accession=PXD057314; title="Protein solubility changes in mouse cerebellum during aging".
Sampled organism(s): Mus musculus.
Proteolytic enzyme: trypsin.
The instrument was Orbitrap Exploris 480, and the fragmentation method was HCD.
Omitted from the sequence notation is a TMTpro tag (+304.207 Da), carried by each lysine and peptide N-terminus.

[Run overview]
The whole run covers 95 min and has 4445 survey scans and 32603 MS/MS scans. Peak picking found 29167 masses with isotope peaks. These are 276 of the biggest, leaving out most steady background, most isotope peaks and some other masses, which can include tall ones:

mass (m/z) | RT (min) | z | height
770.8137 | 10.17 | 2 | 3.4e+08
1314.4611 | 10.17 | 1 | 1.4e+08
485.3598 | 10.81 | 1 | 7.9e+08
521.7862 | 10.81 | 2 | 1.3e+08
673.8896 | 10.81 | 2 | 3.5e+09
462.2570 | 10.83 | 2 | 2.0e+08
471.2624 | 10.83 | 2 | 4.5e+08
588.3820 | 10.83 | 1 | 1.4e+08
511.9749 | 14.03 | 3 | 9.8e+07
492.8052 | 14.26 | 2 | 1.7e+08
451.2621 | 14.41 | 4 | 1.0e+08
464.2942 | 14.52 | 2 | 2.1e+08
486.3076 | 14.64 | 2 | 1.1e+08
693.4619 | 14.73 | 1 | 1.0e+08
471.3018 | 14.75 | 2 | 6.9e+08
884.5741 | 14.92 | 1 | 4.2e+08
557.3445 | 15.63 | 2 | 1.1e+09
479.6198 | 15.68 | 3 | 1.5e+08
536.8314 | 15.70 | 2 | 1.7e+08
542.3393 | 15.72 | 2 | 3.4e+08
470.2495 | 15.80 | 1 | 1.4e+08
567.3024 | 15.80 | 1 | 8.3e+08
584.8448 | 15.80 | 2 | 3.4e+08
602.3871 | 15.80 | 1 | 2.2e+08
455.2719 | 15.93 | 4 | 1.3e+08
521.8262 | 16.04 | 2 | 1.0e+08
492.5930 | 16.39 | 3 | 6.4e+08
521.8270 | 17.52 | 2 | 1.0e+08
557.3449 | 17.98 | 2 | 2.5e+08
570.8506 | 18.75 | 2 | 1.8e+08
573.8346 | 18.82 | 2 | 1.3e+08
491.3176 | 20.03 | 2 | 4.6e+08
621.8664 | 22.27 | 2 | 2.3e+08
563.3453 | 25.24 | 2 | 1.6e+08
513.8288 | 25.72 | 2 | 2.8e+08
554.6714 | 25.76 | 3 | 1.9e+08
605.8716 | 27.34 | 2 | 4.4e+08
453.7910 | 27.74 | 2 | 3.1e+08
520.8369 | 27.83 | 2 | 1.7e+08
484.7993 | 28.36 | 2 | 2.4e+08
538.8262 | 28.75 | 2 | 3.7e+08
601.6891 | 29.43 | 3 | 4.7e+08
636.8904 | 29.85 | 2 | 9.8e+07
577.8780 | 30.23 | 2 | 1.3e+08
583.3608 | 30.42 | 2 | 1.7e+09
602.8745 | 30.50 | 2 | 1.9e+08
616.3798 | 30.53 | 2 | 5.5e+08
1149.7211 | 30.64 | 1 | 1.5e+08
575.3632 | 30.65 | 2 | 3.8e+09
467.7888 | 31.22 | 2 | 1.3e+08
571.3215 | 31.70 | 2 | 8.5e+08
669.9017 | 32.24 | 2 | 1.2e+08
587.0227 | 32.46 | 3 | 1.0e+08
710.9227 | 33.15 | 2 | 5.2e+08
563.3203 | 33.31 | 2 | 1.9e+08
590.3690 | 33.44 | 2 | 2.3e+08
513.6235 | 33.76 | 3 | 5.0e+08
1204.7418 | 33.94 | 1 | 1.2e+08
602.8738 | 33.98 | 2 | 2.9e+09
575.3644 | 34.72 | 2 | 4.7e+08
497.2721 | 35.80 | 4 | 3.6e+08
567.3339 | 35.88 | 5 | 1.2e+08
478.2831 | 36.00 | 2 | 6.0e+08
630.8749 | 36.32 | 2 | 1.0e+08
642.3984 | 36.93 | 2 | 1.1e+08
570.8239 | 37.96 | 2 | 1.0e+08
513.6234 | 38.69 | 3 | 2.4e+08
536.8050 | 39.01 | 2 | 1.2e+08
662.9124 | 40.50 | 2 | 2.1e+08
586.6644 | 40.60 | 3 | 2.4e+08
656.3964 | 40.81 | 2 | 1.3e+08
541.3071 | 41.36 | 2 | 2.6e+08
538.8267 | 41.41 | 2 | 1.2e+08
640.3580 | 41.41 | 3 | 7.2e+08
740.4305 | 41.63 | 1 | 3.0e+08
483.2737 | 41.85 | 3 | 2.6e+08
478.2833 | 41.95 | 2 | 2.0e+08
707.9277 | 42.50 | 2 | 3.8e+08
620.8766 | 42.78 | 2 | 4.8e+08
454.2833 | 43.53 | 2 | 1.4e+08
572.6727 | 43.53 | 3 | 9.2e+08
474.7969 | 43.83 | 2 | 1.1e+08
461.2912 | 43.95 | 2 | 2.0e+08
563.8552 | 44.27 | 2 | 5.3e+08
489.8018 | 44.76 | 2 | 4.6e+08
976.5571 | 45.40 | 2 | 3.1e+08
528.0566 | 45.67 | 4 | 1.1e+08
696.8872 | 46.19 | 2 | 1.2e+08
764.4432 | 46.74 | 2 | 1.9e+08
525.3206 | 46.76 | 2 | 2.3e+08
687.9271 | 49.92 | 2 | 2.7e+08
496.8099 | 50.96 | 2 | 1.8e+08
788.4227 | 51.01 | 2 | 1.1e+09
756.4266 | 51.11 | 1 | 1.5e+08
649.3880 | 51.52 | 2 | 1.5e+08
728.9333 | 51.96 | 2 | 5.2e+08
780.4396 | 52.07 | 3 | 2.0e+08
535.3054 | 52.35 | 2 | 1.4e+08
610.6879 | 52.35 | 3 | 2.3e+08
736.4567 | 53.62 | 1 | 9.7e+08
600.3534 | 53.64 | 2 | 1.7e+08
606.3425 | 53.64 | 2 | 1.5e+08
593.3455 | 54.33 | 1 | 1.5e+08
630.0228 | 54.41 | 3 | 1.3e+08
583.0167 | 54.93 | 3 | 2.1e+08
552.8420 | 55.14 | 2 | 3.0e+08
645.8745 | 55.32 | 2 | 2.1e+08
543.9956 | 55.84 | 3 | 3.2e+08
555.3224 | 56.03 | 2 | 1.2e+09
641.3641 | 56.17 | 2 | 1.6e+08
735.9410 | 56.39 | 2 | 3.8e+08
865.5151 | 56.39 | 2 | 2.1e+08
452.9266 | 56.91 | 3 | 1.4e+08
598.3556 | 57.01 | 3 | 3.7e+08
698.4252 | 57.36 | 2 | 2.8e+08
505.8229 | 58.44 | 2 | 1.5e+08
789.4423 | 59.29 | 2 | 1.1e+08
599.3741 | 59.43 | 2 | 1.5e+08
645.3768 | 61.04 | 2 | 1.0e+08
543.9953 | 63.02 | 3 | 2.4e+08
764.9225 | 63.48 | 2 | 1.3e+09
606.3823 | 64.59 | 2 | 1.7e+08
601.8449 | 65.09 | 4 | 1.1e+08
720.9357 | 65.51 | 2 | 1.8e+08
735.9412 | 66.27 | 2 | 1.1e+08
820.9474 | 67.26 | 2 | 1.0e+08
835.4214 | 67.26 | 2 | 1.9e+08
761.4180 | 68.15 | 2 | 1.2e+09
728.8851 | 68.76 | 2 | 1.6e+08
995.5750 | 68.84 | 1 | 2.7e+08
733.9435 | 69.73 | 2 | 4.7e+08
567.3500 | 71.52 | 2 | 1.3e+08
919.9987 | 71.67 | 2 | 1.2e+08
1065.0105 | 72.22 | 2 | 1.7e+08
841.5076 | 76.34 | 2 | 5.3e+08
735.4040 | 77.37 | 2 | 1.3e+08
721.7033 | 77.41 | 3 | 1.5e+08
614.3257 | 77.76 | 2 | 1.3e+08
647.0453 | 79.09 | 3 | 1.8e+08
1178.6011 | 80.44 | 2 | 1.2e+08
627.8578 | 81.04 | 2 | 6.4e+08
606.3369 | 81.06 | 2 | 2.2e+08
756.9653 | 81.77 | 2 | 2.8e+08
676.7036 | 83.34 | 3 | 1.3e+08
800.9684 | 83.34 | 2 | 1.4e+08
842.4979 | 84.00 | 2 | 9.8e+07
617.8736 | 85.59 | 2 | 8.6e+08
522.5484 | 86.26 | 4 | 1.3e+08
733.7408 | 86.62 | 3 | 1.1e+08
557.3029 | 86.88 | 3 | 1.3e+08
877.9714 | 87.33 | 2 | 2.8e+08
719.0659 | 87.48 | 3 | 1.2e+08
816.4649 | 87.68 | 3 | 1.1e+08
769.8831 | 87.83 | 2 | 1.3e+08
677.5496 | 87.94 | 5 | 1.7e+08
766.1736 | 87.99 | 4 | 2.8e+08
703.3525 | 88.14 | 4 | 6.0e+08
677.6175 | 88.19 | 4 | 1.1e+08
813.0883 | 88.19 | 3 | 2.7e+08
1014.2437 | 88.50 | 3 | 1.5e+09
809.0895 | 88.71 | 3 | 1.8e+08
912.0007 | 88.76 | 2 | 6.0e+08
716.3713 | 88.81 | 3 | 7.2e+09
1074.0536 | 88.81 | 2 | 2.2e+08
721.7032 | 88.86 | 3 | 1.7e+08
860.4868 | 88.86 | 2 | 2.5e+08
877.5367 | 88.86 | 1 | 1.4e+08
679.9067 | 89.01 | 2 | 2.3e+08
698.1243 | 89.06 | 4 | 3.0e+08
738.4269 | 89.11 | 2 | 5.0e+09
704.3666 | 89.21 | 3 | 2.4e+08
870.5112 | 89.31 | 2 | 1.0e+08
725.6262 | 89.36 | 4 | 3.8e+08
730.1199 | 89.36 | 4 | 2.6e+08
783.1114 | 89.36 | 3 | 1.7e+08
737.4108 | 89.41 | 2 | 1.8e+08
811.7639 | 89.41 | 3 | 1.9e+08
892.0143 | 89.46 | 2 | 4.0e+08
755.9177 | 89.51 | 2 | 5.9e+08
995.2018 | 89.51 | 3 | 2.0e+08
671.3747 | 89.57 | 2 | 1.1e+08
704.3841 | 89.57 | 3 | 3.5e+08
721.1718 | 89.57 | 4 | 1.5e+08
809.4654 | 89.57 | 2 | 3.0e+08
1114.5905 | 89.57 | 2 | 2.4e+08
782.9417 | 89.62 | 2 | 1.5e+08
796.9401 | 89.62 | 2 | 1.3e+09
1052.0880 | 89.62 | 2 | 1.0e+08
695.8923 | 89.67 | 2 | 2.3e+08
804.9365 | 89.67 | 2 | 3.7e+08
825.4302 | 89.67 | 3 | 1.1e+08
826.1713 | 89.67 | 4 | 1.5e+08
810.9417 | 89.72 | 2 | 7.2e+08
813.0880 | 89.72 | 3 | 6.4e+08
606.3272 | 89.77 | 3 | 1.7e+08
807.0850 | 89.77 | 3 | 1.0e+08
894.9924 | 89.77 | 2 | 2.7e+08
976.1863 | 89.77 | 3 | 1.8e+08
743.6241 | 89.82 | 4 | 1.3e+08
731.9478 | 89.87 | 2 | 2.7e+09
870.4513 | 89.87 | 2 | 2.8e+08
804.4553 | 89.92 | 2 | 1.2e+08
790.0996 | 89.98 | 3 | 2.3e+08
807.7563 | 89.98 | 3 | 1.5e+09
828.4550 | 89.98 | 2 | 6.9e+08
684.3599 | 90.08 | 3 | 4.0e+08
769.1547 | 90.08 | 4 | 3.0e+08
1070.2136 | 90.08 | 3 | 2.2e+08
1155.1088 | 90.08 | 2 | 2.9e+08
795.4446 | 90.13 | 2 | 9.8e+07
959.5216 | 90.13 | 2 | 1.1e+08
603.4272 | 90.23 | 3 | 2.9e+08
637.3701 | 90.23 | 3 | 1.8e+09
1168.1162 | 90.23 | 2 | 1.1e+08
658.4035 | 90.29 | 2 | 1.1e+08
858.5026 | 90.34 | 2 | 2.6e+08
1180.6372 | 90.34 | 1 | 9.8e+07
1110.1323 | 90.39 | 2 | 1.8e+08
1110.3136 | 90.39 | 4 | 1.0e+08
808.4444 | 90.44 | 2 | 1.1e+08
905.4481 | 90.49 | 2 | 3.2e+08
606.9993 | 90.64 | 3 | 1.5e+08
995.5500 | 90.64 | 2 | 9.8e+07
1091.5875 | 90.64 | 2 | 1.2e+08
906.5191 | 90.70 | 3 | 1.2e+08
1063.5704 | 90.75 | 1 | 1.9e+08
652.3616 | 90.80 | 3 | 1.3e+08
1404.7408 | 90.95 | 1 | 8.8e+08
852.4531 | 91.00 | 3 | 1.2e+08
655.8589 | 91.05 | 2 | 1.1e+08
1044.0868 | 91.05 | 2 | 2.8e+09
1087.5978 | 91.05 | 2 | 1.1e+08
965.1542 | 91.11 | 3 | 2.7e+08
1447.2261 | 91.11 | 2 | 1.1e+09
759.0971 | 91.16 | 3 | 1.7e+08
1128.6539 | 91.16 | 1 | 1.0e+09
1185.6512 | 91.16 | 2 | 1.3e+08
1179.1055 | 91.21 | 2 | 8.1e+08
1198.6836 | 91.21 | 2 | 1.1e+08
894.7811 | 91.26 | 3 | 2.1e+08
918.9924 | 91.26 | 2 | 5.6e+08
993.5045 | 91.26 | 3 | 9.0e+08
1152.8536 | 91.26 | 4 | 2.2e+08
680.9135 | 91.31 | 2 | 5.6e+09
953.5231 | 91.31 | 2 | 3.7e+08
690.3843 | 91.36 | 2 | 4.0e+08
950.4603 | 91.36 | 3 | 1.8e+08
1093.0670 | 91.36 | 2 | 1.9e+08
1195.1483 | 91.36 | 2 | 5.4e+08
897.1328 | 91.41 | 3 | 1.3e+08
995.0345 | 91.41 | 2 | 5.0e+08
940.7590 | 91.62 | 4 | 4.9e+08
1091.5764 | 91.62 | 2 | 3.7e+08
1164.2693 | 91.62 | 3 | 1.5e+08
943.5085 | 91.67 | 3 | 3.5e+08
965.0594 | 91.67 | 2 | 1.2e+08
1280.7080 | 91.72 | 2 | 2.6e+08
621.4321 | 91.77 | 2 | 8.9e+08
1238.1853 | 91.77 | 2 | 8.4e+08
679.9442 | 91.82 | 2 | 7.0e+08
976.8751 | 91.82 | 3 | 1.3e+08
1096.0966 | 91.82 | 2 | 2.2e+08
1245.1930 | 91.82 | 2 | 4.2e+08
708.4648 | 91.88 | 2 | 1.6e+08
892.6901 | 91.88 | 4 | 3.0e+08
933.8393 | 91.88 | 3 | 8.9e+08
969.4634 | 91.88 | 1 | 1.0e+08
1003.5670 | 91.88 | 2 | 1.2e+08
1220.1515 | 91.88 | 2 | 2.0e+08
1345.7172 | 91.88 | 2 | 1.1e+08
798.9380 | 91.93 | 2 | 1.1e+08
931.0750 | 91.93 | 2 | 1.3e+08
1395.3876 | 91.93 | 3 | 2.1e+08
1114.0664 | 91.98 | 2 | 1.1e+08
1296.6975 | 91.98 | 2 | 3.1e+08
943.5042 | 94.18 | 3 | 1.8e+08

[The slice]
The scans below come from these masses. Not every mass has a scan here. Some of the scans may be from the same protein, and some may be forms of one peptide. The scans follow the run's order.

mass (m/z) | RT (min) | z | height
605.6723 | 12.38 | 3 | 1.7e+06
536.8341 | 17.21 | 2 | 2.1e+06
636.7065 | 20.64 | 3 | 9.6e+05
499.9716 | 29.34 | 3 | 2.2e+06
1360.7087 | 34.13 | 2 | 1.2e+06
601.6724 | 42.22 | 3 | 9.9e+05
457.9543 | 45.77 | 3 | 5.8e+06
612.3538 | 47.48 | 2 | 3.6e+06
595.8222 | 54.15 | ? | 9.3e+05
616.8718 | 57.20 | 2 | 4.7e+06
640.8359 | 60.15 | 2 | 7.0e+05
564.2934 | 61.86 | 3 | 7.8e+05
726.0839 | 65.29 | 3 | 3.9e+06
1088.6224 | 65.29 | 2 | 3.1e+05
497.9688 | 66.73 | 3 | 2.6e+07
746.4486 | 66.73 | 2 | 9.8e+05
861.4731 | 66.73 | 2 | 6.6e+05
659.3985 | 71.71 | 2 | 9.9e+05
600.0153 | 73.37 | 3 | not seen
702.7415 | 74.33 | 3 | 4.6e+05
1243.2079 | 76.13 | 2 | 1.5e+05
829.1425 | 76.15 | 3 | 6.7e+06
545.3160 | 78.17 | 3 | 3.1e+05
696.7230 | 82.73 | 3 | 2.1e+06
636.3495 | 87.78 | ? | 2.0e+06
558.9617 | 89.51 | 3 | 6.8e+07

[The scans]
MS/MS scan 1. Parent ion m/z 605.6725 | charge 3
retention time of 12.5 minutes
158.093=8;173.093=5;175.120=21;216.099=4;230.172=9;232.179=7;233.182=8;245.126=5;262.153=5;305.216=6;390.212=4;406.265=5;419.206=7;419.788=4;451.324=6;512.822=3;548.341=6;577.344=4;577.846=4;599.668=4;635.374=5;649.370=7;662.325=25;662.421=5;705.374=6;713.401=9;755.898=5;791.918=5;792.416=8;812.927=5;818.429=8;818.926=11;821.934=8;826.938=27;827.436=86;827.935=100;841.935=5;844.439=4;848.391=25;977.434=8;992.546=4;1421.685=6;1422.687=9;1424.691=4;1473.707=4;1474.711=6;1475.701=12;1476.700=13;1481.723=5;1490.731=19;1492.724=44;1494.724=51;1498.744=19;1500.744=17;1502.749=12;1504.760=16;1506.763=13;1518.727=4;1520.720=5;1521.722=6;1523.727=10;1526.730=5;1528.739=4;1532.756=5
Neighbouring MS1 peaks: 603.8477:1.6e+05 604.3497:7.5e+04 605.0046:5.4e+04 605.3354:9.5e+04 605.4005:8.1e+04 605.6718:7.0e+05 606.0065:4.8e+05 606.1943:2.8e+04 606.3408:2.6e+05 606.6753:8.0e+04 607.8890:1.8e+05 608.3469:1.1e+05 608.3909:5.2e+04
Possible identities:
#1 TKEGEGSQQSR, 0.99
From: Neurabin-1 (Ppp1r9a, H3BJD6)
Identified fragments: 158.093 = y1-NH3; 175.120 = y1; 245.126 = y2-NH3; 262.153 = y2; 305.216 = intact tag; 390.212 = y3; 406.265 = b1; 419.788 = b2^2; 512.822 = b4^2; 577.344 = b5^2; 577.846 = b5^2 M+1; 599.668 = prec-H2O^3; 649.370 = b7^2; 662.325 = y6; 705.374 = y10^2; 713.401 = b8^2; 848.391 = y8; 977.434 = y9

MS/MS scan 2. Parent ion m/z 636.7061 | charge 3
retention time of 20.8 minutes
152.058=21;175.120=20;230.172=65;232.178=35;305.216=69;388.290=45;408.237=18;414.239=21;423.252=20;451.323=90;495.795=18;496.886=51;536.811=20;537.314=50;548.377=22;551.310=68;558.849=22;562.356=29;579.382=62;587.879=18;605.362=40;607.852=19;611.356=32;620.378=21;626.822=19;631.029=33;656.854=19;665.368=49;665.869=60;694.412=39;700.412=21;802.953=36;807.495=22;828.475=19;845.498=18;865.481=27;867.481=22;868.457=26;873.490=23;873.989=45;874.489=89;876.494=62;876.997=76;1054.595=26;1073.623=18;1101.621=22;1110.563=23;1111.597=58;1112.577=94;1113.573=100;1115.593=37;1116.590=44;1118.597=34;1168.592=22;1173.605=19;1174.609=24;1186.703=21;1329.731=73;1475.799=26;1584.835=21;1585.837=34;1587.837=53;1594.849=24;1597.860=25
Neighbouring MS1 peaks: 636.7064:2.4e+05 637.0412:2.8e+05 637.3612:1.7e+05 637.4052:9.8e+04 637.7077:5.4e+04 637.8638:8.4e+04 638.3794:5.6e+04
Possible identities:
#1 RQQQQQLDQK, 0.99
From: Protein HIRA (Hira, Q61666)
Identified fragments: 305.216 = intact tag; 423.252 = b4^2; 451.323 = y1; 551.310 = b6^2; 562.356 = y2-NH3; 579.382 = y2; 607.852 = b7^2; 631.029 = prec-NH3^3; 656.854 = b8-NH3^2; 665.368 = b8^2; 665.869 = b8^2 M+1; 694.412 = y3; 700.412 = b3-NH3; 807.495 = y4; 828.475 = b4-NH3; 845.498 = b4; 1073.623 = a6; 1101.621 = b6; 1329.731 = b8

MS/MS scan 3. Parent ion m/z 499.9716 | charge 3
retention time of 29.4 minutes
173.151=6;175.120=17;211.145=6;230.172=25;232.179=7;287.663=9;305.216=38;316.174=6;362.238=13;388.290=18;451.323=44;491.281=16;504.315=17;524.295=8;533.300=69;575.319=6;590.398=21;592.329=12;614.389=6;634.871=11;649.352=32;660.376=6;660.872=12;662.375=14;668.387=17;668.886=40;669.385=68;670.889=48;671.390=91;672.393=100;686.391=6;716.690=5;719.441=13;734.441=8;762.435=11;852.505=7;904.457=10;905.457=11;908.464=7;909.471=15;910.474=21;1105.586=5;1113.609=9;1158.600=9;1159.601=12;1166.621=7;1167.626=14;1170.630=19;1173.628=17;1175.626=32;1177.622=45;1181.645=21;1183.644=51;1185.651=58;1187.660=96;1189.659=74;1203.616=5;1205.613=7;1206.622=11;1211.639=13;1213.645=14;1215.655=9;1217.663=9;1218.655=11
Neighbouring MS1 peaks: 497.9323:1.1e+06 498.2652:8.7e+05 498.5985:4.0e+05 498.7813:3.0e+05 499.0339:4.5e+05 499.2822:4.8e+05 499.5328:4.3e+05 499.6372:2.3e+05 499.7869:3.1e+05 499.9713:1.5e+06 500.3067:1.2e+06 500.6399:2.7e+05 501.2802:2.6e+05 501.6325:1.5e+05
Possible identities:
#1 GETGLERK, 0.90
From: Peptide-N(4)-(N-acetyl-beta-glucosaminyl)asparagine amidase (Ngly1, Q9JI78)
Identified fragments: 305.216 = intact tag; 362.238 = b1; 451.323 = y1; 491.281 = b2; 504.315 = y6^2; 524.295 = b7^2; 590.398 = y2-NH3; 592.329 = b3; 649.352 = b4; 719.441 = y3-NH3; 734.441 = a5; 762.435 = b5

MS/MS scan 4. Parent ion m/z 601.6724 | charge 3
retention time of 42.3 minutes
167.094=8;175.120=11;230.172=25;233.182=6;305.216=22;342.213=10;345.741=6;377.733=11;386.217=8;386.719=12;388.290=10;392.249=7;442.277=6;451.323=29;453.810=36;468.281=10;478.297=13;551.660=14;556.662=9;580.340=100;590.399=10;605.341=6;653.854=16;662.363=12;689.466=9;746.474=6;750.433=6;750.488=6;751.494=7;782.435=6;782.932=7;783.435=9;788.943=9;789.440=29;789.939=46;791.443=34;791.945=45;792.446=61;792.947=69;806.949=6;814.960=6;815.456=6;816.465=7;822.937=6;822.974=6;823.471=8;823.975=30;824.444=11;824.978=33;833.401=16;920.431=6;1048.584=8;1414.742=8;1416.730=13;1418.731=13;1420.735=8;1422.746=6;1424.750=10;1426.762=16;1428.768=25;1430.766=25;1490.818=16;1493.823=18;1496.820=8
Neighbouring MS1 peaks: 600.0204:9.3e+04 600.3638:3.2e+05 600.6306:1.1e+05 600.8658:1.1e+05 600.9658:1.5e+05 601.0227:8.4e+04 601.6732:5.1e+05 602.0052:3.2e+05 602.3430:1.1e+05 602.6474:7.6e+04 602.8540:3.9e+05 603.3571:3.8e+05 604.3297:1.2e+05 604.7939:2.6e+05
Possible identities:
#1 SNM(ox)EDSIVRK, 0.90
From: Cullin-5 (Cul5, Q9D5V5)
Identified fragments: 305.216 = intact tag; 392.249 = b1; 451.323 = y1; 453.810 = y5^2; 478.297 = a2; 580.340 = prec-CH4SO^3; 590.399 = y2-NH3; 689.466 = y3-NH3; 833.401 = b5-CH4SO; 920.431 = b6-CH4SO

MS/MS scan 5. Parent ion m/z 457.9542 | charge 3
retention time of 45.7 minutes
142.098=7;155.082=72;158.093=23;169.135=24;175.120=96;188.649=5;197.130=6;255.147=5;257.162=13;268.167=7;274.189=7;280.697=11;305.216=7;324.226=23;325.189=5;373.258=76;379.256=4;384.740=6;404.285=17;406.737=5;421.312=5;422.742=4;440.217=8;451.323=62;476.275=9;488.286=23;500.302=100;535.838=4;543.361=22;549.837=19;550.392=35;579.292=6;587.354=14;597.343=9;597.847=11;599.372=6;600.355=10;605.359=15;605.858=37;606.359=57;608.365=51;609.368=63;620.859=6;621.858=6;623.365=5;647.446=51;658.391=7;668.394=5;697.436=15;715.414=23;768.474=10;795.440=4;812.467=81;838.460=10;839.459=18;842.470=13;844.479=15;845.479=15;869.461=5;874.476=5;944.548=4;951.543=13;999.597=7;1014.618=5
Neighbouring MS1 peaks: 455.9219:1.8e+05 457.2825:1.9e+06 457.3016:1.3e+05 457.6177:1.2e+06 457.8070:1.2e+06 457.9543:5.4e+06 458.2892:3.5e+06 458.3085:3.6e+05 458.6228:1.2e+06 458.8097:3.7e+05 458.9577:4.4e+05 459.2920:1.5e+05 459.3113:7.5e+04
Possible identities:
#1 VRPGAVDVVR, 0.99
From: Membrane-associated phosphatidylinositol transfer protein 3 (Pitpnm3, Q3UHE1)
Identified fragments: 155.082 = internal-PG; 158.093 = y1-NH3; 175.120 = y1; 257.162 = y2-NH3; 274.189 = y2; 280.697 = b2^2; 305.216 = intact tag; 325.189 = internal-PGAV; 373.258 = y3; 384.740 = b5-NH3^2; 404.285 = b1; 406.737 = y8^2; 440.217 = internal-PGAVD; 476.275 = y9-NH3^2; 488.286 = y4; 500.302 = b7^2; 543.361 = b2-NH3; 549.837 = b8^2; 587.354 = y5; 599.372 = b9^2; 658.391 = y6; 697.436 = b4-NH3; 715.414 = y7; 768.474 = b5-NH3; 795.440 = y8-NH3; 812.467 = y8; 951.543 = y9-NH3; 999.597 = b7

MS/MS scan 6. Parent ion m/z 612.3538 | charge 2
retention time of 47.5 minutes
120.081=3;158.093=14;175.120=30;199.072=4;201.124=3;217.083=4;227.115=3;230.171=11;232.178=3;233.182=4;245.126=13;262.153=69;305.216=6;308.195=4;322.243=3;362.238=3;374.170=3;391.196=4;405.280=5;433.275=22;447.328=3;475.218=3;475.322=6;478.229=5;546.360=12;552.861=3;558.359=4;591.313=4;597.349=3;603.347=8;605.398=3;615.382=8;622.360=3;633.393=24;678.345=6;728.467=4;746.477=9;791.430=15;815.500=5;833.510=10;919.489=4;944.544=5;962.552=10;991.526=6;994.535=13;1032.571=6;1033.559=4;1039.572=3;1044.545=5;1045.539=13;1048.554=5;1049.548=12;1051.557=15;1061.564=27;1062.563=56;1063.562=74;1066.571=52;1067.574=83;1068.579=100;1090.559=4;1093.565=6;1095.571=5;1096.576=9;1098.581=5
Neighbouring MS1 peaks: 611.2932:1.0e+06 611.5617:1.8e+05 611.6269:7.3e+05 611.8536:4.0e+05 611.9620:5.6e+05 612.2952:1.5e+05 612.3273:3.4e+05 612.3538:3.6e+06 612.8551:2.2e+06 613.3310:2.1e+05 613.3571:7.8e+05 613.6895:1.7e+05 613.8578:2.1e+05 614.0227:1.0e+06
Possible identities:
#1 QLSLSESR, 0.99
From: Peptide-N(4)-(N-acetyl-beta-glucosaminyl)asparagine amidase (Ngly1, Q9JI78)
Identified fragments: 158.093 = y1-NH3; 175.120 = y1; 245.126 = y2-NH3; 262.153 = y2; 305.216 = intact tag; 374.170 = y3-NH3; 391.196 = y3; 405.280 = a1; 433.275 = b1; 478.229 = y4; 546.360 = b2; 591.313 = y5; 603.347 = prec-H2O^2; 605.398 = a3; 615.382 = b3-H2O; 633.393 = b3; 678.345 = y6; 728.467 = b4-H2O; 746.477 = b4; 791.430 = y7; 815.500 = b5-H2O; 833.510 = b5; 944.544 = b6-H2O; 962.552 = b6

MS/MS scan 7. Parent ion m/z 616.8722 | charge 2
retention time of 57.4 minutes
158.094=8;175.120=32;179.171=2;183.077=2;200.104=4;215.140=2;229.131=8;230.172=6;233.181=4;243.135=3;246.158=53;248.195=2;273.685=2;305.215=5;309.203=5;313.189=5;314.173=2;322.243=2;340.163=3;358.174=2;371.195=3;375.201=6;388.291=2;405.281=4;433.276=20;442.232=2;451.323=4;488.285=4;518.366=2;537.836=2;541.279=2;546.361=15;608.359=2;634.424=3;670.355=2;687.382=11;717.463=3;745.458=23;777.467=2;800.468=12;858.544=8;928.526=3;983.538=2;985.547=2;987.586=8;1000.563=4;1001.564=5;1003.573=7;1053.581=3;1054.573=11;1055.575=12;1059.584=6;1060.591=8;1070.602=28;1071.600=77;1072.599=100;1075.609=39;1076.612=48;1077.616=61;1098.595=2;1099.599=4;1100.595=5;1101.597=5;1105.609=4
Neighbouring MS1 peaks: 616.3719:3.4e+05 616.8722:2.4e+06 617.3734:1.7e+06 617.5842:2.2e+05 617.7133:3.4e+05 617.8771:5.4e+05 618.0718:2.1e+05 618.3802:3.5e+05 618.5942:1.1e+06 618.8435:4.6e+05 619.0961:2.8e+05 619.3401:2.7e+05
Possible identities:
#1 QLAQLEAR, 0.99
From: Rootletin (Crocc, Q8CJ40)
Identified fragments: 158.094 = y1-NH3; 175.120 = y1; 229.131 = y2-NH3; 246.158 = y2; 305.215 = intact tag; 313.189 = internal-LAQ; 314.173 = internal-LEA; 358.174 = y3-NH3; 371.195 = internal-QLE; 375.201 = y3; 405.281 = a1; 433.276 = b1; 442.232 = internal-AQLE; 488.285 = y4; 518.366 = a2; 546.361 = b2; 608.359 = prec-NH3^2; 670.355 = y6-NH3; 687.382 = y6; 717.463 = a4; 745.458 = b4; 800.468 = y7; 858.544 = b5; 987.586 = b6

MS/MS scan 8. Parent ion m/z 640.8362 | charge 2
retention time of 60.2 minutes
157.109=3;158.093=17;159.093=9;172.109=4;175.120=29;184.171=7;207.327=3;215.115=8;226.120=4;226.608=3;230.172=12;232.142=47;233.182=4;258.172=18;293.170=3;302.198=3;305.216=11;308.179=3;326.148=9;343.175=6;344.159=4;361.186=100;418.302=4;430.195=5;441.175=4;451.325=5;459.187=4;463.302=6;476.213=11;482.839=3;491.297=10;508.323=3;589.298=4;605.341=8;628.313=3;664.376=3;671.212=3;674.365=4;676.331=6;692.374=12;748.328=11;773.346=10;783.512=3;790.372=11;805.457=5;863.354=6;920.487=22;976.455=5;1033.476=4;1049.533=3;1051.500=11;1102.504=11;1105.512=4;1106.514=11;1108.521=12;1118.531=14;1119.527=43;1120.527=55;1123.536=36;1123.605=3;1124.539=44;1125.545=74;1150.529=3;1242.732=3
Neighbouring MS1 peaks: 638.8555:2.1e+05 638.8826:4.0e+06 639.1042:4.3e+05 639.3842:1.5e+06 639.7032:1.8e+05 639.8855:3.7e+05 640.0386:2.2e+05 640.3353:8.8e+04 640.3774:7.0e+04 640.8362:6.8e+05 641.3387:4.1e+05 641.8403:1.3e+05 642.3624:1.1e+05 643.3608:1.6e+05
Possible identities:
#1 WNSLDEGR, 0.99
From: Roquin-2 (Rc3h2, P0C090)
Identified fragments: 157.109 = y1-H2O; 158.093 = y1-NH3; 159.093 = W immonium; 175.120 = y1; 215.115 = y2-NH3; 232.142 = y2; 305.216 = intact tag; 343.175 = y3-H2O; 344.159 = y3-NH3; 361.186 = y3; 430.195 = internal-NSLD; 459.187 = y4-NH3; 463.302 = a1; 476.213 = y4; 491.297 = b1; 589.298 = y5; 605.341 = b2; 664.376 = a3; 674.365 = b3-H2O; 676.331 = y6; 692.374 = b3; 773.346 = y7-NH3; 790.372 = y7; 805.457 = b4; 920.487 = b5; 1049.533 = b6

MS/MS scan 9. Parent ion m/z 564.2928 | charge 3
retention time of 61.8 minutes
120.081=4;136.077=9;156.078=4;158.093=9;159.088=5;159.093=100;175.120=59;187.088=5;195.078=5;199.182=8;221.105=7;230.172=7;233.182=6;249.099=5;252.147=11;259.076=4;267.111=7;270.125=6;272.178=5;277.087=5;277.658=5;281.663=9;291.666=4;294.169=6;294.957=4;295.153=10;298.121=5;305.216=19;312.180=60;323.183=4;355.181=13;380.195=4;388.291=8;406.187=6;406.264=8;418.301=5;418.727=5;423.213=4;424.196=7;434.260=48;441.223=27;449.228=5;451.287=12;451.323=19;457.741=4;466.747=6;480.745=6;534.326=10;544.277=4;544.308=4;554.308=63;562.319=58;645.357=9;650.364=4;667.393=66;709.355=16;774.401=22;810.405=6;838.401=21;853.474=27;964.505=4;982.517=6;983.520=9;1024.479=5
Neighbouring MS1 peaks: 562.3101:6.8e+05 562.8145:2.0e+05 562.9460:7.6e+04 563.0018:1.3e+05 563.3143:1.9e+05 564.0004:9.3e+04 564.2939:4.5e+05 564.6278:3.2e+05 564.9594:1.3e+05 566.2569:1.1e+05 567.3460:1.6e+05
Possible identities:
#1 EQM(ox)EWLIEHR, 0.99
From: Cullin-5 (Cul5, Q9D5V5)
Identified fragments: 158.093 = y1-NH3; 159.093 = W immonium; 175.120 = y1; 249.099 = internal-EH-H2O; 259.076 = internal-M(ox)E-H2O; 267.111 = internal-EH; 277.087 = internal-M(ox)E; 277.658 = y4^2; 294.169 = y2-H2O; 295.153 = y2-NH3; 305.216 = intact tag; 312.180 = y2; 380.195 = internal-IEH; 406.264 = a1; 418.727 = y6-NH3^2; 423.213 = y3-H2O; 424.196 = y3-NH3; 434.260 = b1; 441.223 = y3; 534.326 = a2; 544.308 = b2-H2O; 554.308 = y4; 562.319 = b2; 645.357 = b3-CH4SO; 650.364 = y5-NH3; 667.393 = y5; 709.355 = b3; 774.401 = b4-CH4SO; 810.405 = a4; 838.401 = b4; 853.474 = y6; 964.505 = y7-H2O; 982.517 = y7; 1024.479 = b5

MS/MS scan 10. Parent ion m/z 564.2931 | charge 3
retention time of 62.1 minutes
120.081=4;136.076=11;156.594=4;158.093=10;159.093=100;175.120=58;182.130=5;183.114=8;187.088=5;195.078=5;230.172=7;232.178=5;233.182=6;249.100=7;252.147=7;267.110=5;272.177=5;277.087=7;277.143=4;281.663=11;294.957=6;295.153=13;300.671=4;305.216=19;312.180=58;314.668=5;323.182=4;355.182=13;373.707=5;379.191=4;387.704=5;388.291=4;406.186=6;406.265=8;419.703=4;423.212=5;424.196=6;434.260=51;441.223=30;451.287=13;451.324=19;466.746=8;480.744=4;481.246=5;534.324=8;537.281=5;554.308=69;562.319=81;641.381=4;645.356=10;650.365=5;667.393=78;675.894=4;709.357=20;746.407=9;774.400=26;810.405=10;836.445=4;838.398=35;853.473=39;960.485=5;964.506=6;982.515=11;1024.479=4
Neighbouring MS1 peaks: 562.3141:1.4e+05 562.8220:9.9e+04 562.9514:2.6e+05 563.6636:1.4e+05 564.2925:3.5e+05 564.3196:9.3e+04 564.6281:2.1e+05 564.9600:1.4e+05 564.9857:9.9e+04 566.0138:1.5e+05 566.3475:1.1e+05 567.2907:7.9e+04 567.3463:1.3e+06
Same precursor as scan 9 and at about the same time. Shared peaks include that scan's b5, y1, y2, y3, y4, y5, y6 and y7.
Possible identities:
#1 EQM(ox)EWLIEHR, 0.99
From: Cullin-5 (Cul5, Q9D5V5)
Identified fragments: 156.594 = y2^2; 158.093 = y1-NH3; 159.093 = W immonium; 175.120 = y1; 249.100 = internal-EH-H2O; 267.110 = internal-EH; 277.087 = internal-M(ox)E; 295.153 = y2-NH3; 305.216 = intact tag; 312.180 = y2; 406.265 = a1; 423.212 = y3-H2O; 424.196 = y3-NH3; 434.260 = b1; 441.223 = y3; 534.324 = a2; 537.281 = y4-NH3; 554.308 = y4; 562.319 = b2; 645.356 = b3-CH4SO; 650.365 = y5-NH3; 667.393 = y5; 709.357 = b3; 774.400 = b4-CH4SO; 810.405 = a4; 836.445 = y6-NH3; 838.398 = b4; 853.473 = y6; 960.485 = b5-CH4SO; 964.506 = y7-H2O; 982.515 = y7; 1024.479 = b5

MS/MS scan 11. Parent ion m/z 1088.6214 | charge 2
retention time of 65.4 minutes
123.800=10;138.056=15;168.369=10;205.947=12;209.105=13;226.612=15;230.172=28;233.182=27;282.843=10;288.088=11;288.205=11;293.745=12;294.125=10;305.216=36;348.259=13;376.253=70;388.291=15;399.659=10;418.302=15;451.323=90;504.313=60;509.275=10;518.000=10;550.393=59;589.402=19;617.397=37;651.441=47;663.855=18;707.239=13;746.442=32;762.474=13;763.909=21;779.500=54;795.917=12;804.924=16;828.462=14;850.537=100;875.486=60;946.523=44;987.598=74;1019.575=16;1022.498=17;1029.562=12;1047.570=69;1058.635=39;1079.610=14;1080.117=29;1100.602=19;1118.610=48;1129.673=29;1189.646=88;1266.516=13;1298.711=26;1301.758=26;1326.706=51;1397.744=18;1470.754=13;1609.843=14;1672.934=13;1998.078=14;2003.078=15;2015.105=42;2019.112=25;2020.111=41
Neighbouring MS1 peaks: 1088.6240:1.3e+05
Possible identities:
#1 AQLEEATAAHAQTVK, 0.99
From: Rootletin (Crocc, Q8CJ40)
Identified fragments: 209.105 = internal-AH; 305.216 = intact tag; 348.259 = a1; 376.253 = b1; 451.323 = y1; 504.313 = b2; 550.393 = y2; 589.402 = a3; 617.397 = b3; 651.441 = y3; 663.855 = b10^2; 746.442 = b4; 762.474 = y4-NH3; 779.500 = y4; 804.924 = b13-H2O^2; 828.462 = y13-NH3^2; 850.537 = y5; 875.486 = b5; 946.523 = b6; 987.598 = y6; 1019.575 = a7; 1029.562 = b7-H2O; 1047.570 = b7; 1058.635 = y7; 1079.610 = prec-H2O^2; 1080.117 = prec-NH3^2; 1100.602 = b8-H2O; 1118.610 = b8; 1129.673 = y8; 1189.646 = b9; 1298.711 = a10; 1301.758 = y10; 1326.706 = b10; 1397.744 = b11; 1672.934 = y13

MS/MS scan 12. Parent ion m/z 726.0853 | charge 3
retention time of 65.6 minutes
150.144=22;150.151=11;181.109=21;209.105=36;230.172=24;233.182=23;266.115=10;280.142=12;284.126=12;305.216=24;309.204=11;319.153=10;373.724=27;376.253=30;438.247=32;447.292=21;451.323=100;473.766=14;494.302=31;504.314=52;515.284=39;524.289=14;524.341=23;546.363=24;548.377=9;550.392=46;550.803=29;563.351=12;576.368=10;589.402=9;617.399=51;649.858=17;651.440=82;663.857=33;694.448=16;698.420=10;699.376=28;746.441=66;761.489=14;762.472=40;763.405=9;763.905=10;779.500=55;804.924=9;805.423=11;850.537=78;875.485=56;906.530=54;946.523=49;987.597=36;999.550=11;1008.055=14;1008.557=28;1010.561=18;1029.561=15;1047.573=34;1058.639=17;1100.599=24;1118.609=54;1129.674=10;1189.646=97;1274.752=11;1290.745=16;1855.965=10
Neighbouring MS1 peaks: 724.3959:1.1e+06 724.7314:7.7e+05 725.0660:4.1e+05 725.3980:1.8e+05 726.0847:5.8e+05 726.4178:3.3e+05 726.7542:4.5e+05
Same neutral mass as scan 11, at another charge and at about the same time. Shared peaks include scan 11's y1, y2, y3, y4, y5, y6, y7 and y8.
Possible identities:
#1 AQLEEATAAHAQTVK, 0.99
From: Rootletin (Crocc, Q8CJ40)
Identified fragments: 181.109 = internal-AH-CO; 209.105 = internal-AH; 280.142 = internal-AAH; 305.216 = intact tag; 376.253 = b1; 451.323 = y1; 494.302 = y6^2; 504.314 = b2; 550.392 = y2; 589.402 = a3; 617.399 = b3; 651.440 = y3; 663.857 = b10^2; 699.376 = b11^2; 746.441 = b4; 761.489 = y4-H2O; 762.472 = y4-NH3; 763.405 = b12^2; 763.905 = b12^2 M+1; 779.500 = y4; 804.924 = b13-H2O^2; 805.423 = b13-NH3^2; 850.537 = y5; 875.485 = b5; 946.523 = b6; 987.597 = y6; 1029.561 = b7-H2O; 1047.573 = b7; 1058.639 = y7; 1100.599 = b8-H2O; 1118.609 = b8; 1129.674 = y8; 1189.646 = b9

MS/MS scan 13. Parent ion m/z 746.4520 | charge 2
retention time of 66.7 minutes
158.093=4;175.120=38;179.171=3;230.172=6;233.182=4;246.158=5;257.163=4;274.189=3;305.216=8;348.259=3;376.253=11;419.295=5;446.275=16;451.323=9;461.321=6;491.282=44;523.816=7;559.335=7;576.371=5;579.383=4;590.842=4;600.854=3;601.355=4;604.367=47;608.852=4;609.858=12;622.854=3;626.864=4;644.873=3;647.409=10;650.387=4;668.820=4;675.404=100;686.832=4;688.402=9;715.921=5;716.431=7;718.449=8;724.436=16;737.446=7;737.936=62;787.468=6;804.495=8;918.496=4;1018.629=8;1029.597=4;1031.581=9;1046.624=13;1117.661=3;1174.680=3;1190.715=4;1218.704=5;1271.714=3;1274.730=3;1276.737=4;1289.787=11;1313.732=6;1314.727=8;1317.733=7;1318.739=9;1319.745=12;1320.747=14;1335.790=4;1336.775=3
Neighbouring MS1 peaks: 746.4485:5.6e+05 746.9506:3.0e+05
Possible identities:
#1 RLTELEATVR, 0.99
From: Dynactin subunit 2 (Dctn2, Q99KJ8)
Identified fragments: 158.093 = y1-NH3; 175.120 = y1; 257.163 = y2-NH3; 274.189 = y2; 305.216 = intact tag; 446.275 = y4; 461.321 = b1; 523.816 = b6^2; 559.335 = b7^2; 600.854 = b8-H2O^2; 601.355 = b8-H2O^2 M+1; 609.858 = b8^2; 650.387 = b9-H2O^2; 688.402 = y6; 737.446 = prec-H2O^2; 737.936 = prec-NH3^2; 787.468 = b4-NH3; 804.495 = b4; 918.496 = y8; 1018.629 = a6; 1029.597 = b6-NH3; 1031.581 = y9; 1046.624 = b6; 1117.661 = b7; 1190.715 = a8; 1218.704 = b8

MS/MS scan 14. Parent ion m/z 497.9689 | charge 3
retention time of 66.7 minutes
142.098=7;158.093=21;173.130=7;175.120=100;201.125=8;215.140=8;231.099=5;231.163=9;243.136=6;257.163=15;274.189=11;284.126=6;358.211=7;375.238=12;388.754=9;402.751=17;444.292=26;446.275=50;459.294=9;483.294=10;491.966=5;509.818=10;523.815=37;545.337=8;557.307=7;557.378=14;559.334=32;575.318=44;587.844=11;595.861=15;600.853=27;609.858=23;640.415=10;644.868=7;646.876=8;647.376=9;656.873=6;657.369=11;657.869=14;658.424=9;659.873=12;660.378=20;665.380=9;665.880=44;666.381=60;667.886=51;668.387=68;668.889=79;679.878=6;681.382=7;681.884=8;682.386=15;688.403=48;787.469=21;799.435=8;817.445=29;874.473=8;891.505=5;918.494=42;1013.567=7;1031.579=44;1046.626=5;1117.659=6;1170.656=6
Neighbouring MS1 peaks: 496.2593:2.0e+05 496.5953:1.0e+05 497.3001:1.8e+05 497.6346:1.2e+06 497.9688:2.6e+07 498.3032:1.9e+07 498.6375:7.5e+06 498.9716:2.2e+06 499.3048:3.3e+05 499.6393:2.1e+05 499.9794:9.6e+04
Same neutral mass as scan 13, at another charge and at about the same time. The peaks in common include scan 13's b7^2, b8^2, y1, y2, y4, y6, y8 and y9.
Possible identities:
#1 RLTELEATVR, 0.99
From: Dynactin subunit 2 (Dctn2, Q99KJ8)
Identified fragments: 158.093 = y1-NH3; 173.130 = internal-TV-CO; 175.120 = y1; 201.125 = internal-TV; 215.140 = internal-LT; 231.099 = internal-TE; 231.163 = b1^2; 243.136 = internal-EL; 257.163 = y2-NH3; 274.189 = y2; 358.211 = y3-NH3; 375.238 = y3; 402.751 = b4^2; 446.275 = y4; 459.294 = b5^2; 491.966 = prec-H2O^3; 523.815 = b6^2; 557.307 = y5-H2O; 557.378 = b2-NH3; 559.334 = b7^2; 575.318 = y5; 600.853 = b8-H2O^2; 609.858 = b8^2; 658.424 = b3-NH3; 688.403 = y6; 787.469 = b4-NH3; 799.435 = y7-H2O; 817.445 = y7; 918.494 = y8; 1013.567 = y9-H2O; 1031.579 = y9; 1046.626 = b6; 1117.659 = b7

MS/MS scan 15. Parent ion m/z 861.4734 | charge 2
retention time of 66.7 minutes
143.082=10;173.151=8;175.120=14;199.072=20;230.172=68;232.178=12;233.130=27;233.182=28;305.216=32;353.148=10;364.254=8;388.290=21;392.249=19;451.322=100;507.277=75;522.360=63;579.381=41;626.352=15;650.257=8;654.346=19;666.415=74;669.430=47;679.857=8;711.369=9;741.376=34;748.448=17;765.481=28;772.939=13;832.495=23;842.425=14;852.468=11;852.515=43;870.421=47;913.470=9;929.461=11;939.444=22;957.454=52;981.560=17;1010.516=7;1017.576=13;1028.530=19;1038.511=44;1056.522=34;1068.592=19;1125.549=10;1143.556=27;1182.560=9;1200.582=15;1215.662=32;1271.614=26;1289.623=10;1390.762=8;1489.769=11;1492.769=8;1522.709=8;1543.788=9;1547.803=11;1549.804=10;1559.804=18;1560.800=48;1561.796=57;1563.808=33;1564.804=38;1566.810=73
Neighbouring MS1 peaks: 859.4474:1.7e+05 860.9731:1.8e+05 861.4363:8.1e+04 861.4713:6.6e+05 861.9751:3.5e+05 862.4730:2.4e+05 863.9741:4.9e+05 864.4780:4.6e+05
Possible identities:
#1 SDFSESVSGAK, 0.99
From: Roquin-2 (Rc3h2, P0C090)
Identified fragments: 305.216 = intact tag; 364.254 = a1; 392.249 = b1; 451.322 = y1; 507.277 = b2; 522.360 = y2; 579.381 = y3; 626.352 = a3; 654.346 = b3; 666.415 = y4; 741.376 = b4; 765.481 = y5; 842.425 = a5; 852.468 = prec-H2O^2; 852.515 = y6; 870.421 = b5; 929.461 = a6; 939.444 = b6-H2O; 957.454 = b6; 981.560 = y7; 1028.530 = a7; 1038.511 = b7-H2O; 1056.522 = b7; 1068.592 = y8; 1125.549 = b8-H2O; 1143.556 = b8; 1182.560 = b9-H2O; 1200.582 = b9; 1215.662 = y9; 1271.614 = b10

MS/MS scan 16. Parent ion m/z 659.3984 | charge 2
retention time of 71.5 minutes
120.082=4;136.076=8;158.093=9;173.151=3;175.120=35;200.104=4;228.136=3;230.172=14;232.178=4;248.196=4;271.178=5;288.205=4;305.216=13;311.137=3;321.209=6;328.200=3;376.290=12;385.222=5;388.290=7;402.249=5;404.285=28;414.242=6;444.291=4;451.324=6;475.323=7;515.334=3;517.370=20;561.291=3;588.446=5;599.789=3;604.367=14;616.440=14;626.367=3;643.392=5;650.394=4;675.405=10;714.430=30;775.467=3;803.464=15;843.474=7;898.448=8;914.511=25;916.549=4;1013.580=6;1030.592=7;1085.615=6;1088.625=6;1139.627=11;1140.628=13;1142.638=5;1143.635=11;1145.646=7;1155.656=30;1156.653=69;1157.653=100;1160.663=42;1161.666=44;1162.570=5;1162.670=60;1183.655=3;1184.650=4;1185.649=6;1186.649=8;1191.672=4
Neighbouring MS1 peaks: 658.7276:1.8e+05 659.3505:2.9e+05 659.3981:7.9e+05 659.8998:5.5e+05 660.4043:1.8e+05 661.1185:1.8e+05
Possible identities:
#1 VAEAQLGGLR, 0.99
From: Rootletin (Crocc, Q8CJ40)
Identified fragments: 158.093 = y1-NH3; 175.120 = y1; 228.136 = internal-LGG; 271.178 = y2-NH3; 288.205 = y2; 305.216 = intact tag; 328.200 = y3-NH3; 376.290 = a1; 385.222 = y4-NH3; 402.249 = y4; 404.285 = b1; 475.323 = b2; 515.334 = y5; 604.367 = b3; 626.367 = y6-NH3; 643.392 = y6; 650.394 = prec-H2O^2; 675.405 = b4; 714.430 = y7; 775.467 = a5; 803.464 = b5; 843.474 = y8; 914.511 = y9; 916.549 = b6; 1030.592 = b8

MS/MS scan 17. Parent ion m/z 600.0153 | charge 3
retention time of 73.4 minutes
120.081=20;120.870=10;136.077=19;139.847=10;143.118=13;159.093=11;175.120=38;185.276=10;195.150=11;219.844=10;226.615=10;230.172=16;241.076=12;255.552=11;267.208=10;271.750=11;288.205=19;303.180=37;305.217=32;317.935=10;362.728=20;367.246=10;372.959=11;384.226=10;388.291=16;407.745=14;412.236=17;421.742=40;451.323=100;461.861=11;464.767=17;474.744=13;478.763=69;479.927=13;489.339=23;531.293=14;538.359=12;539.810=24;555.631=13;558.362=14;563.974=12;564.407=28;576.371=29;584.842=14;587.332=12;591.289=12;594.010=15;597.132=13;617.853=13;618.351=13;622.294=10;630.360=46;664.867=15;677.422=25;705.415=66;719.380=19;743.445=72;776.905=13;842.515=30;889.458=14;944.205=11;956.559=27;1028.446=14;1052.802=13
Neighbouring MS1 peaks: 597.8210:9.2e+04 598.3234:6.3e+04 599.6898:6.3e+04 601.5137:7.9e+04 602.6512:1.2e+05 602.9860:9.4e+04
Possible identities:
#1 ALSEHNVLVVEGAR, 0.99
From: Zinc finger and BTB domain-containing protein 5 (Zbtb5, Q7TQG0)
Identified fragments: 175.120 = y1; 303.180 = y3; 305.217 = intact tag; 421.742 = b5^2; 478.763 = b6^2; 489.339 = b2; 531.293 = y5; 558.362 = b3-H2O; 576.371 = b3; 584.842 = b8^2; 594.010 = prec-H2O^3; 630.360 = y6; 677.422 = a4; 705.415 = b4; 743.445 = y7; 842.515 = y8; 956.559 = y9

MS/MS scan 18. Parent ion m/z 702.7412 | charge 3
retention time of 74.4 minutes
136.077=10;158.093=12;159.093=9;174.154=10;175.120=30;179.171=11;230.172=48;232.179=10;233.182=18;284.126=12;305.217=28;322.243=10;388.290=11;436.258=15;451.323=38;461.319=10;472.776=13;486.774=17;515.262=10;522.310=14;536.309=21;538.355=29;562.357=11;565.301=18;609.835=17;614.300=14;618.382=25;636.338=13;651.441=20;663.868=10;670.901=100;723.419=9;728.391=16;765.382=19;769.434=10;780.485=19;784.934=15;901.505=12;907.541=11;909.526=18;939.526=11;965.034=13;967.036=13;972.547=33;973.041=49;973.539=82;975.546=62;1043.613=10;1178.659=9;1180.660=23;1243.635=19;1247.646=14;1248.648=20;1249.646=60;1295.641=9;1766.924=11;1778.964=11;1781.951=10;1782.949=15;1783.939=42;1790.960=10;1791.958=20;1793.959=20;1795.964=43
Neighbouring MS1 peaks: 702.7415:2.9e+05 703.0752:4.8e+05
Possible identities:
#1 MEAEKEELSK, 0.99
From: Rootletin (Crocc, Q8CJ40)
Identified fragments: 305.217 = intact tag; 436.258 = b1; 451.323 = y1; 538.355 = y2; 565.301 = b2; 636.338 = b3; 651.441 = y3; 663.868 = b6^2; 728.391 = b7^2; 765.382 = b4; 780.485 = y4; 784.934 = b8^2; 909.526 = y5; 1180.660 = b5-NH3

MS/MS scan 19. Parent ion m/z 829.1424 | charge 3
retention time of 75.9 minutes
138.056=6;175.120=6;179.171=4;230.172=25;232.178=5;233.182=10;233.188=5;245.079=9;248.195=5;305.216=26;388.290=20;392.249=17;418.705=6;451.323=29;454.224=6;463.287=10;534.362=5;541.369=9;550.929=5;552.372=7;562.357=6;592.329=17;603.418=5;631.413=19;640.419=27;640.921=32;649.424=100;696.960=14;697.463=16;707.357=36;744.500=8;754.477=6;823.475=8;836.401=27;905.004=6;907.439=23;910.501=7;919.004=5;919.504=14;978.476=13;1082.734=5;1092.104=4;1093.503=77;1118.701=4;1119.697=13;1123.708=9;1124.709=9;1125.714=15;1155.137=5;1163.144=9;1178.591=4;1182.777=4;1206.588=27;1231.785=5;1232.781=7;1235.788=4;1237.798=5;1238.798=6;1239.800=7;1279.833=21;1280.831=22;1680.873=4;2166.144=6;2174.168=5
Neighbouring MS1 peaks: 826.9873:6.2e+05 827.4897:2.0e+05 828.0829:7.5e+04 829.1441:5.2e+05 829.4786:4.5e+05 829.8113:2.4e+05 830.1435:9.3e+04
Possible identities:
#1 SAEDEAADLPTKPTK, 0.99
From: PEST proteolytic signal-containing nuclear protein (Pcnp, Q6P8I4)
Identified fragments: 245.079 = internal-ED; 305.216 = intact tag; 392.249 = b1; 451.323 = y1; 463.287 = b2; 534.362 = y2-H2O; 541.369 = y4^2; 552.372 = y2; 592.329 = b3; 631.413 = y3-H2O; 640.419 = y6^2; 640.921 = y6^2 M+1; 649.424 = y3; 696.960 = y7^2; 697.463 = y7^2 M+1; 707.357 = b4; 744.500 = internal-LPTK; 754.477 = y8^2; 823.475 = prec-NH3^3; 836.401 = b5; 907.439 = b6; 919.004 = b12^2; 978.476 = b7; 1093.503 = b8; 1178.591 = a9; 1182.777 = y5; 1206.588 = b9; 1279.833 = y6; 1280.831 = y6 M+1

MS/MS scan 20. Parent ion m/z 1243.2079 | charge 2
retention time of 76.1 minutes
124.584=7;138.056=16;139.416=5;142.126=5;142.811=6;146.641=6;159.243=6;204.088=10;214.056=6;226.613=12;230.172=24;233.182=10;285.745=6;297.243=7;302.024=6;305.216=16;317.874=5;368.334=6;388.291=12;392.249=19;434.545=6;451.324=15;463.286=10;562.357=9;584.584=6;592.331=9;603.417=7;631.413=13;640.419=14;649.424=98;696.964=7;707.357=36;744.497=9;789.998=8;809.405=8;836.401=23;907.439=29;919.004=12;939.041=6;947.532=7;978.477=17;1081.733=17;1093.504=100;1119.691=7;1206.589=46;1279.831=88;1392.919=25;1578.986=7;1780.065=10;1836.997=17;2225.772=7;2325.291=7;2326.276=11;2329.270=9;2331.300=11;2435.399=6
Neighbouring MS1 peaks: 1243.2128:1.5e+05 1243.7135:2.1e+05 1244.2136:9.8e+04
The same neutral mass as scan 19, in a different charge state and at about the same time. Recurring here: scan 19's b7, b8, b9, b12^2, y1, y3, y6 and y7^2.
Possible identities:
#1 SAEDEAADLPTKPTK, 0.99
From: PEST proteolytic signal-containing nuclear protein (Pcnp, Q6P8I4)
Identified fragments: 305.216 = intact tag; 392.249 = b1; 451.324 = y1; 463.286 = b2; 592.331 = b3; 631.413 = y3-H2O; 649.424 = y3; 696.964 = y7^2; 707.357 = b4; 744.497 = internal-LPTK; 789.998 = y9^2; 836.401 = b5; 907.439 = b6; 919.004 = b12^2; 939.041 = y12-NH3^2; 978.477 = b7; 1081.733 = y4; 1093.504 = b8; 1206.589 = b9; 1279.831 = y6; 1392.919 = y7; 1578.986 = y9; 1836.997 = b12

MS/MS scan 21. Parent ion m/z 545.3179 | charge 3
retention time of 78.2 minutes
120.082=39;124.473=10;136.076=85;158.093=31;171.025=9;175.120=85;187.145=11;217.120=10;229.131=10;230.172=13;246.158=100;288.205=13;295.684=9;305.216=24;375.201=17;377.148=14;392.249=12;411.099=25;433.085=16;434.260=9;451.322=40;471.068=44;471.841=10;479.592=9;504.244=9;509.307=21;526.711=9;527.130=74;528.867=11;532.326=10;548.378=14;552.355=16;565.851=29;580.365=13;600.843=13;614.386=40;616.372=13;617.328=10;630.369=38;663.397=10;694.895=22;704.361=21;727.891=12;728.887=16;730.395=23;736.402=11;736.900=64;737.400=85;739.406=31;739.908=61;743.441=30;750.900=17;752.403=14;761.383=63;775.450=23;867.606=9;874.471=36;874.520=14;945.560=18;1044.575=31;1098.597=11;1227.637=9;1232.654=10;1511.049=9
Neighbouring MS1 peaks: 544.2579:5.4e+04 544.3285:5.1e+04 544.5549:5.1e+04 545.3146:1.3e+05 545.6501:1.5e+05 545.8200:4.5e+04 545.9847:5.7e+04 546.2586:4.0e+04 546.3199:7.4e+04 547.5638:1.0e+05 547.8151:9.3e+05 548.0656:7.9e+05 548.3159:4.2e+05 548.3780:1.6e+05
Possible identities:
#1 ERGLLGSLEEAR, 0.90
From: Rootletin (Crocc, Q8CJ40)
Identified fragments: 158.093 = y1-NH3; 175.120 = y1; 229.131 = y2-NH3; 246.158 = y2; 295.684 = b2^2; 305.216 = intact tag; 375.201 = y3; 434.260 = b1; 504.244 = y4; 509.307 = b7^2; 565.851 = b8^2; 600.843 = y11^2; 617.328 = y5; 630.369 = b9^2; 694.895 = b10^2; 704.361 = y6; 743.441 = b4-NH3; 761.383 = y7; 874.471 = y8; 1044.575 = y10

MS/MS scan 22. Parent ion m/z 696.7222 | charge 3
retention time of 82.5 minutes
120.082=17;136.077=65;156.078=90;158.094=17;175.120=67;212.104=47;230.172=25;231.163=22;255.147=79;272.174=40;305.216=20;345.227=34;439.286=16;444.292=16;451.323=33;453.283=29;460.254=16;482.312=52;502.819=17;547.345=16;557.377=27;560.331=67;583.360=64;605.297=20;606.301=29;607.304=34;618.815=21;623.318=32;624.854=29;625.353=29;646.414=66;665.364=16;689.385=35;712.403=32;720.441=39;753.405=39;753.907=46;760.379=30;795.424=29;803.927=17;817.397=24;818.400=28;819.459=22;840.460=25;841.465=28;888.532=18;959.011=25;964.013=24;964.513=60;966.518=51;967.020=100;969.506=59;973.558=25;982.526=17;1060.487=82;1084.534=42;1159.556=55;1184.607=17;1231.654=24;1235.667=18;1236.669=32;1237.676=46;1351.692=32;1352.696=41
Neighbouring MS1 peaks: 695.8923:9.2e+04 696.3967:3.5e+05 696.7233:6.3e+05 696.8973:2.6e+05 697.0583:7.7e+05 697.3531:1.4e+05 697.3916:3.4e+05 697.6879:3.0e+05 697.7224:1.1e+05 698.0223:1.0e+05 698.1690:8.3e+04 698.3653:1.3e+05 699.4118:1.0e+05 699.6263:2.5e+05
Possible identities:
#1 RLYPAVDEQETPLPR, 0.99
From: Ran-binding protein 9 (Ranbp9, P69566)
Identified fragments: 136.077 = Y immonium; 158.094 = y1-NH3; 175.120 = y1; 231.163 = b1^2; 255.147 = y2-NH3; 272.174 = y2; 305.216 = intact tag; 453.283 = b5^2; 482.312 = y4; 502.819 = b6^2; 557.377 = b2-NH3; 560.331 = b7^2; 583.360 = y5; 618.815 = y11-H2O^2; 624.854 = b8^2; 625.353 = b8^2 M+1; 712.403 = y6; 720.441 = b3-NH3; 753.405 = b10^2; 753.907 = b10^2 M+1; 803.927 = b11^2; 840.460 = y7; 888.532 = b5-NH3; 969.506 = y8; 1084.534 = y9; 1351.692 = y12; 1352.696 = y12 M+1

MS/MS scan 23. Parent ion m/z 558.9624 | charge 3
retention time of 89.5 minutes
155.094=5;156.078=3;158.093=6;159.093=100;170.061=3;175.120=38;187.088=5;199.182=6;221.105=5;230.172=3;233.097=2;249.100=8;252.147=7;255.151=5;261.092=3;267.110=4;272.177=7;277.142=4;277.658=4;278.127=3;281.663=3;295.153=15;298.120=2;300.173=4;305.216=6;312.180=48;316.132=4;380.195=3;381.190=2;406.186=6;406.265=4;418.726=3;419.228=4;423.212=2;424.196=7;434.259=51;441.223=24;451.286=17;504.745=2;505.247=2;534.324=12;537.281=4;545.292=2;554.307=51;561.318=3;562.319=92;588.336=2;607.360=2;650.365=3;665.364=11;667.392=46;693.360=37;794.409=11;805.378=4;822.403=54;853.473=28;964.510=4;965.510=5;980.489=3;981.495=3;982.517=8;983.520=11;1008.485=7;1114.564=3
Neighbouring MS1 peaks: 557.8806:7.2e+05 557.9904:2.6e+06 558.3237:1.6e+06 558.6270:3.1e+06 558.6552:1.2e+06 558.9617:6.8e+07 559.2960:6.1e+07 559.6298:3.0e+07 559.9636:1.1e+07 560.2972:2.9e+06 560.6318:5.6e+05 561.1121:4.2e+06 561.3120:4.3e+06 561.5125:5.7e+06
Relative to scan 9, this peptide measures about 15.99 Da lighter. The peaks in common include scan 9's y1, y2, y3, y4, y4^2, y5, y6 and y7. Moved by the same mass: that scan's b3 to 693.360, b4 to 822.403, b5 to 1008.485.
Possible identities:
#1 EQMEWLIEHR, 0.99
From: Cullin-5 (Cul5, Q9D5V5)
Identified fragments: 158.093 = y1-NH3; 159.093 = W immonium; 175.120 = y1; 233.097 = internal-ME-CO; 249.100 = internal-EH-H2O; 261.092 = internal-ME; 267.110 = internal-EH; 272.177 = internal-WL-CO; 277.658 = y4^2; 295.153 = y2-NH3; 298.120 = internal-EW-H2O; 300.173 = internal-WL; 305.216 = intact tag; 312.180 = y2; 316.132 = internal-EW; 380.195 = internal-IEH; 406.265 = a1; 418.726 = y6-NH3^2; 423.212 = y3-H2O; 424.196 = y3-NH3; 434.259 = b1; 441.223 = y3; 534.324 = a2; 537.281 = y4-NH3; 545.292 = b2-NH3; 554.307 = y4; 562.319 = b2; 650.365 = y5-NH3; 665.364 = a3; 667.392 = y5; 693.360 = b3; 794.409 = a4; 805.378 = b4-NH3; 822.403 = b4; 853.473 = y6; 964.510 = y7-H2O; 980.489 = a5; 981.495 = a5 M+1; 982.517 = y7; 1008.485 = b5

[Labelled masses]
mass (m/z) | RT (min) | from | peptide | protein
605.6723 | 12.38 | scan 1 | TKEGEGSQQSR | Ppp1r9a
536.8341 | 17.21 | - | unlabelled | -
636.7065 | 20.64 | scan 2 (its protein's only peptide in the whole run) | RQQQQQLDQK | Hira (rests on one peptide)
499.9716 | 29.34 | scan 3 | GETGLERK | Ngly1
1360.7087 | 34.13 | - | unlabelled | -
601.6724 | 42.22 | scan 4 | SNM(ox)EDSIVRK | Cul5
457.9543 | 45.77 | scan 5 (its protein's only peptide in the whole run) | VRPGAVDVVR | Pitpnm3 (rests on one peptide)
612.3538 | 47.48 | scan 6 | QLSLSESR | Ngly1
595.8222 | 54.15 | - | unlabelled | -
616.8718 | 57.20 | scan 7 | QLAQLEAR | Crocc
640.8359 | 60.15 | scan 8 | WNSLDEGR | Rc3h2
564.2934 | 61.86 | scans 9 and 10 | EQM(ox)EWLIEHR | Cul5
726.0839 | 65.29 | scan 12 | AQLEEATAAHAQTVK | Crocc
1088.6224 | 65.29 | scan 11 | AQLEEATAAHAQTVK | Crocc
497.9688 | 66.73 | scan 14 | RLTELEATVR | Dctn2
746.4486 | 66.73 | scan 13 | RLTELEATVR | Dctn2
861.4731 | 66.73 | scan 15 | SDFSESVSGAK | Rc3h2
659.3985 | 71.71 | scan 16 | VAEAQLGGLR | Crocc
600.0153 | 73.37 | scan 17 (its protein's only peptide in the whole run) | ALSEHNVLVVEGAR | Zbtb5 (rests on one peptide)
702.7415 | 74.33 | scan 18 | MEAEKEELSK | Crocc
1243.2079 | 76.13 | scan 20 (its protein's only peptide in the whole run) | SAEDEAADLPTKPTK | Pcnp (rests on one peptide)
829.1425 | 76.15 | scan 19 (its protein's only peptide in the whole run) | SAEDEAADLPTKPTK | Pcnp (rests on one peptide)
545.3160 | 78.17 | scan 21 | ERGLLGSLEEAR | Crocc
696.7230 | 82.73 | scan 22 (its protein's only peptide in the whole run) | RLYPAVDEQETPLPR | Ranbp9 (rests on one peptide)
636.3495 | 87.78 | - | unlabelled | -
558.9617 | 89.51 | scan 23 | EQMEWLIEHR | Cul5

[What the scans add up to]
- Scans 3 and 6: 2 peptides of Peptide-N(4)-(N-acetyl-beta-glucosaminyl)asparagine amidase (Ngly1, Q9JI78). These scans cover residues 419-426 and 467-474 of its 651 residues.
- Scans 4, 9, 10 and 23: 2 peptides of Cullin-5 (Cul5, Q9D5V5). These scans cover residues 128-137 and 755-764 of its 780 residues.
- Scans 7, 11, 12, 16, 18 and 21: 5 peptides of Rootletin (Crocc, Q8CJ40). These scans cover residues 920-927, 1032-1041, 1123-1137, 1364-1375 and 1429-1438 of its 2009 residues.
- Scans 8 and 15: 2 peptides of Roquin-2 (Rc3h2, P0C090). These scans cover residues 815-825 and 1013-1020 of its 1187 residues.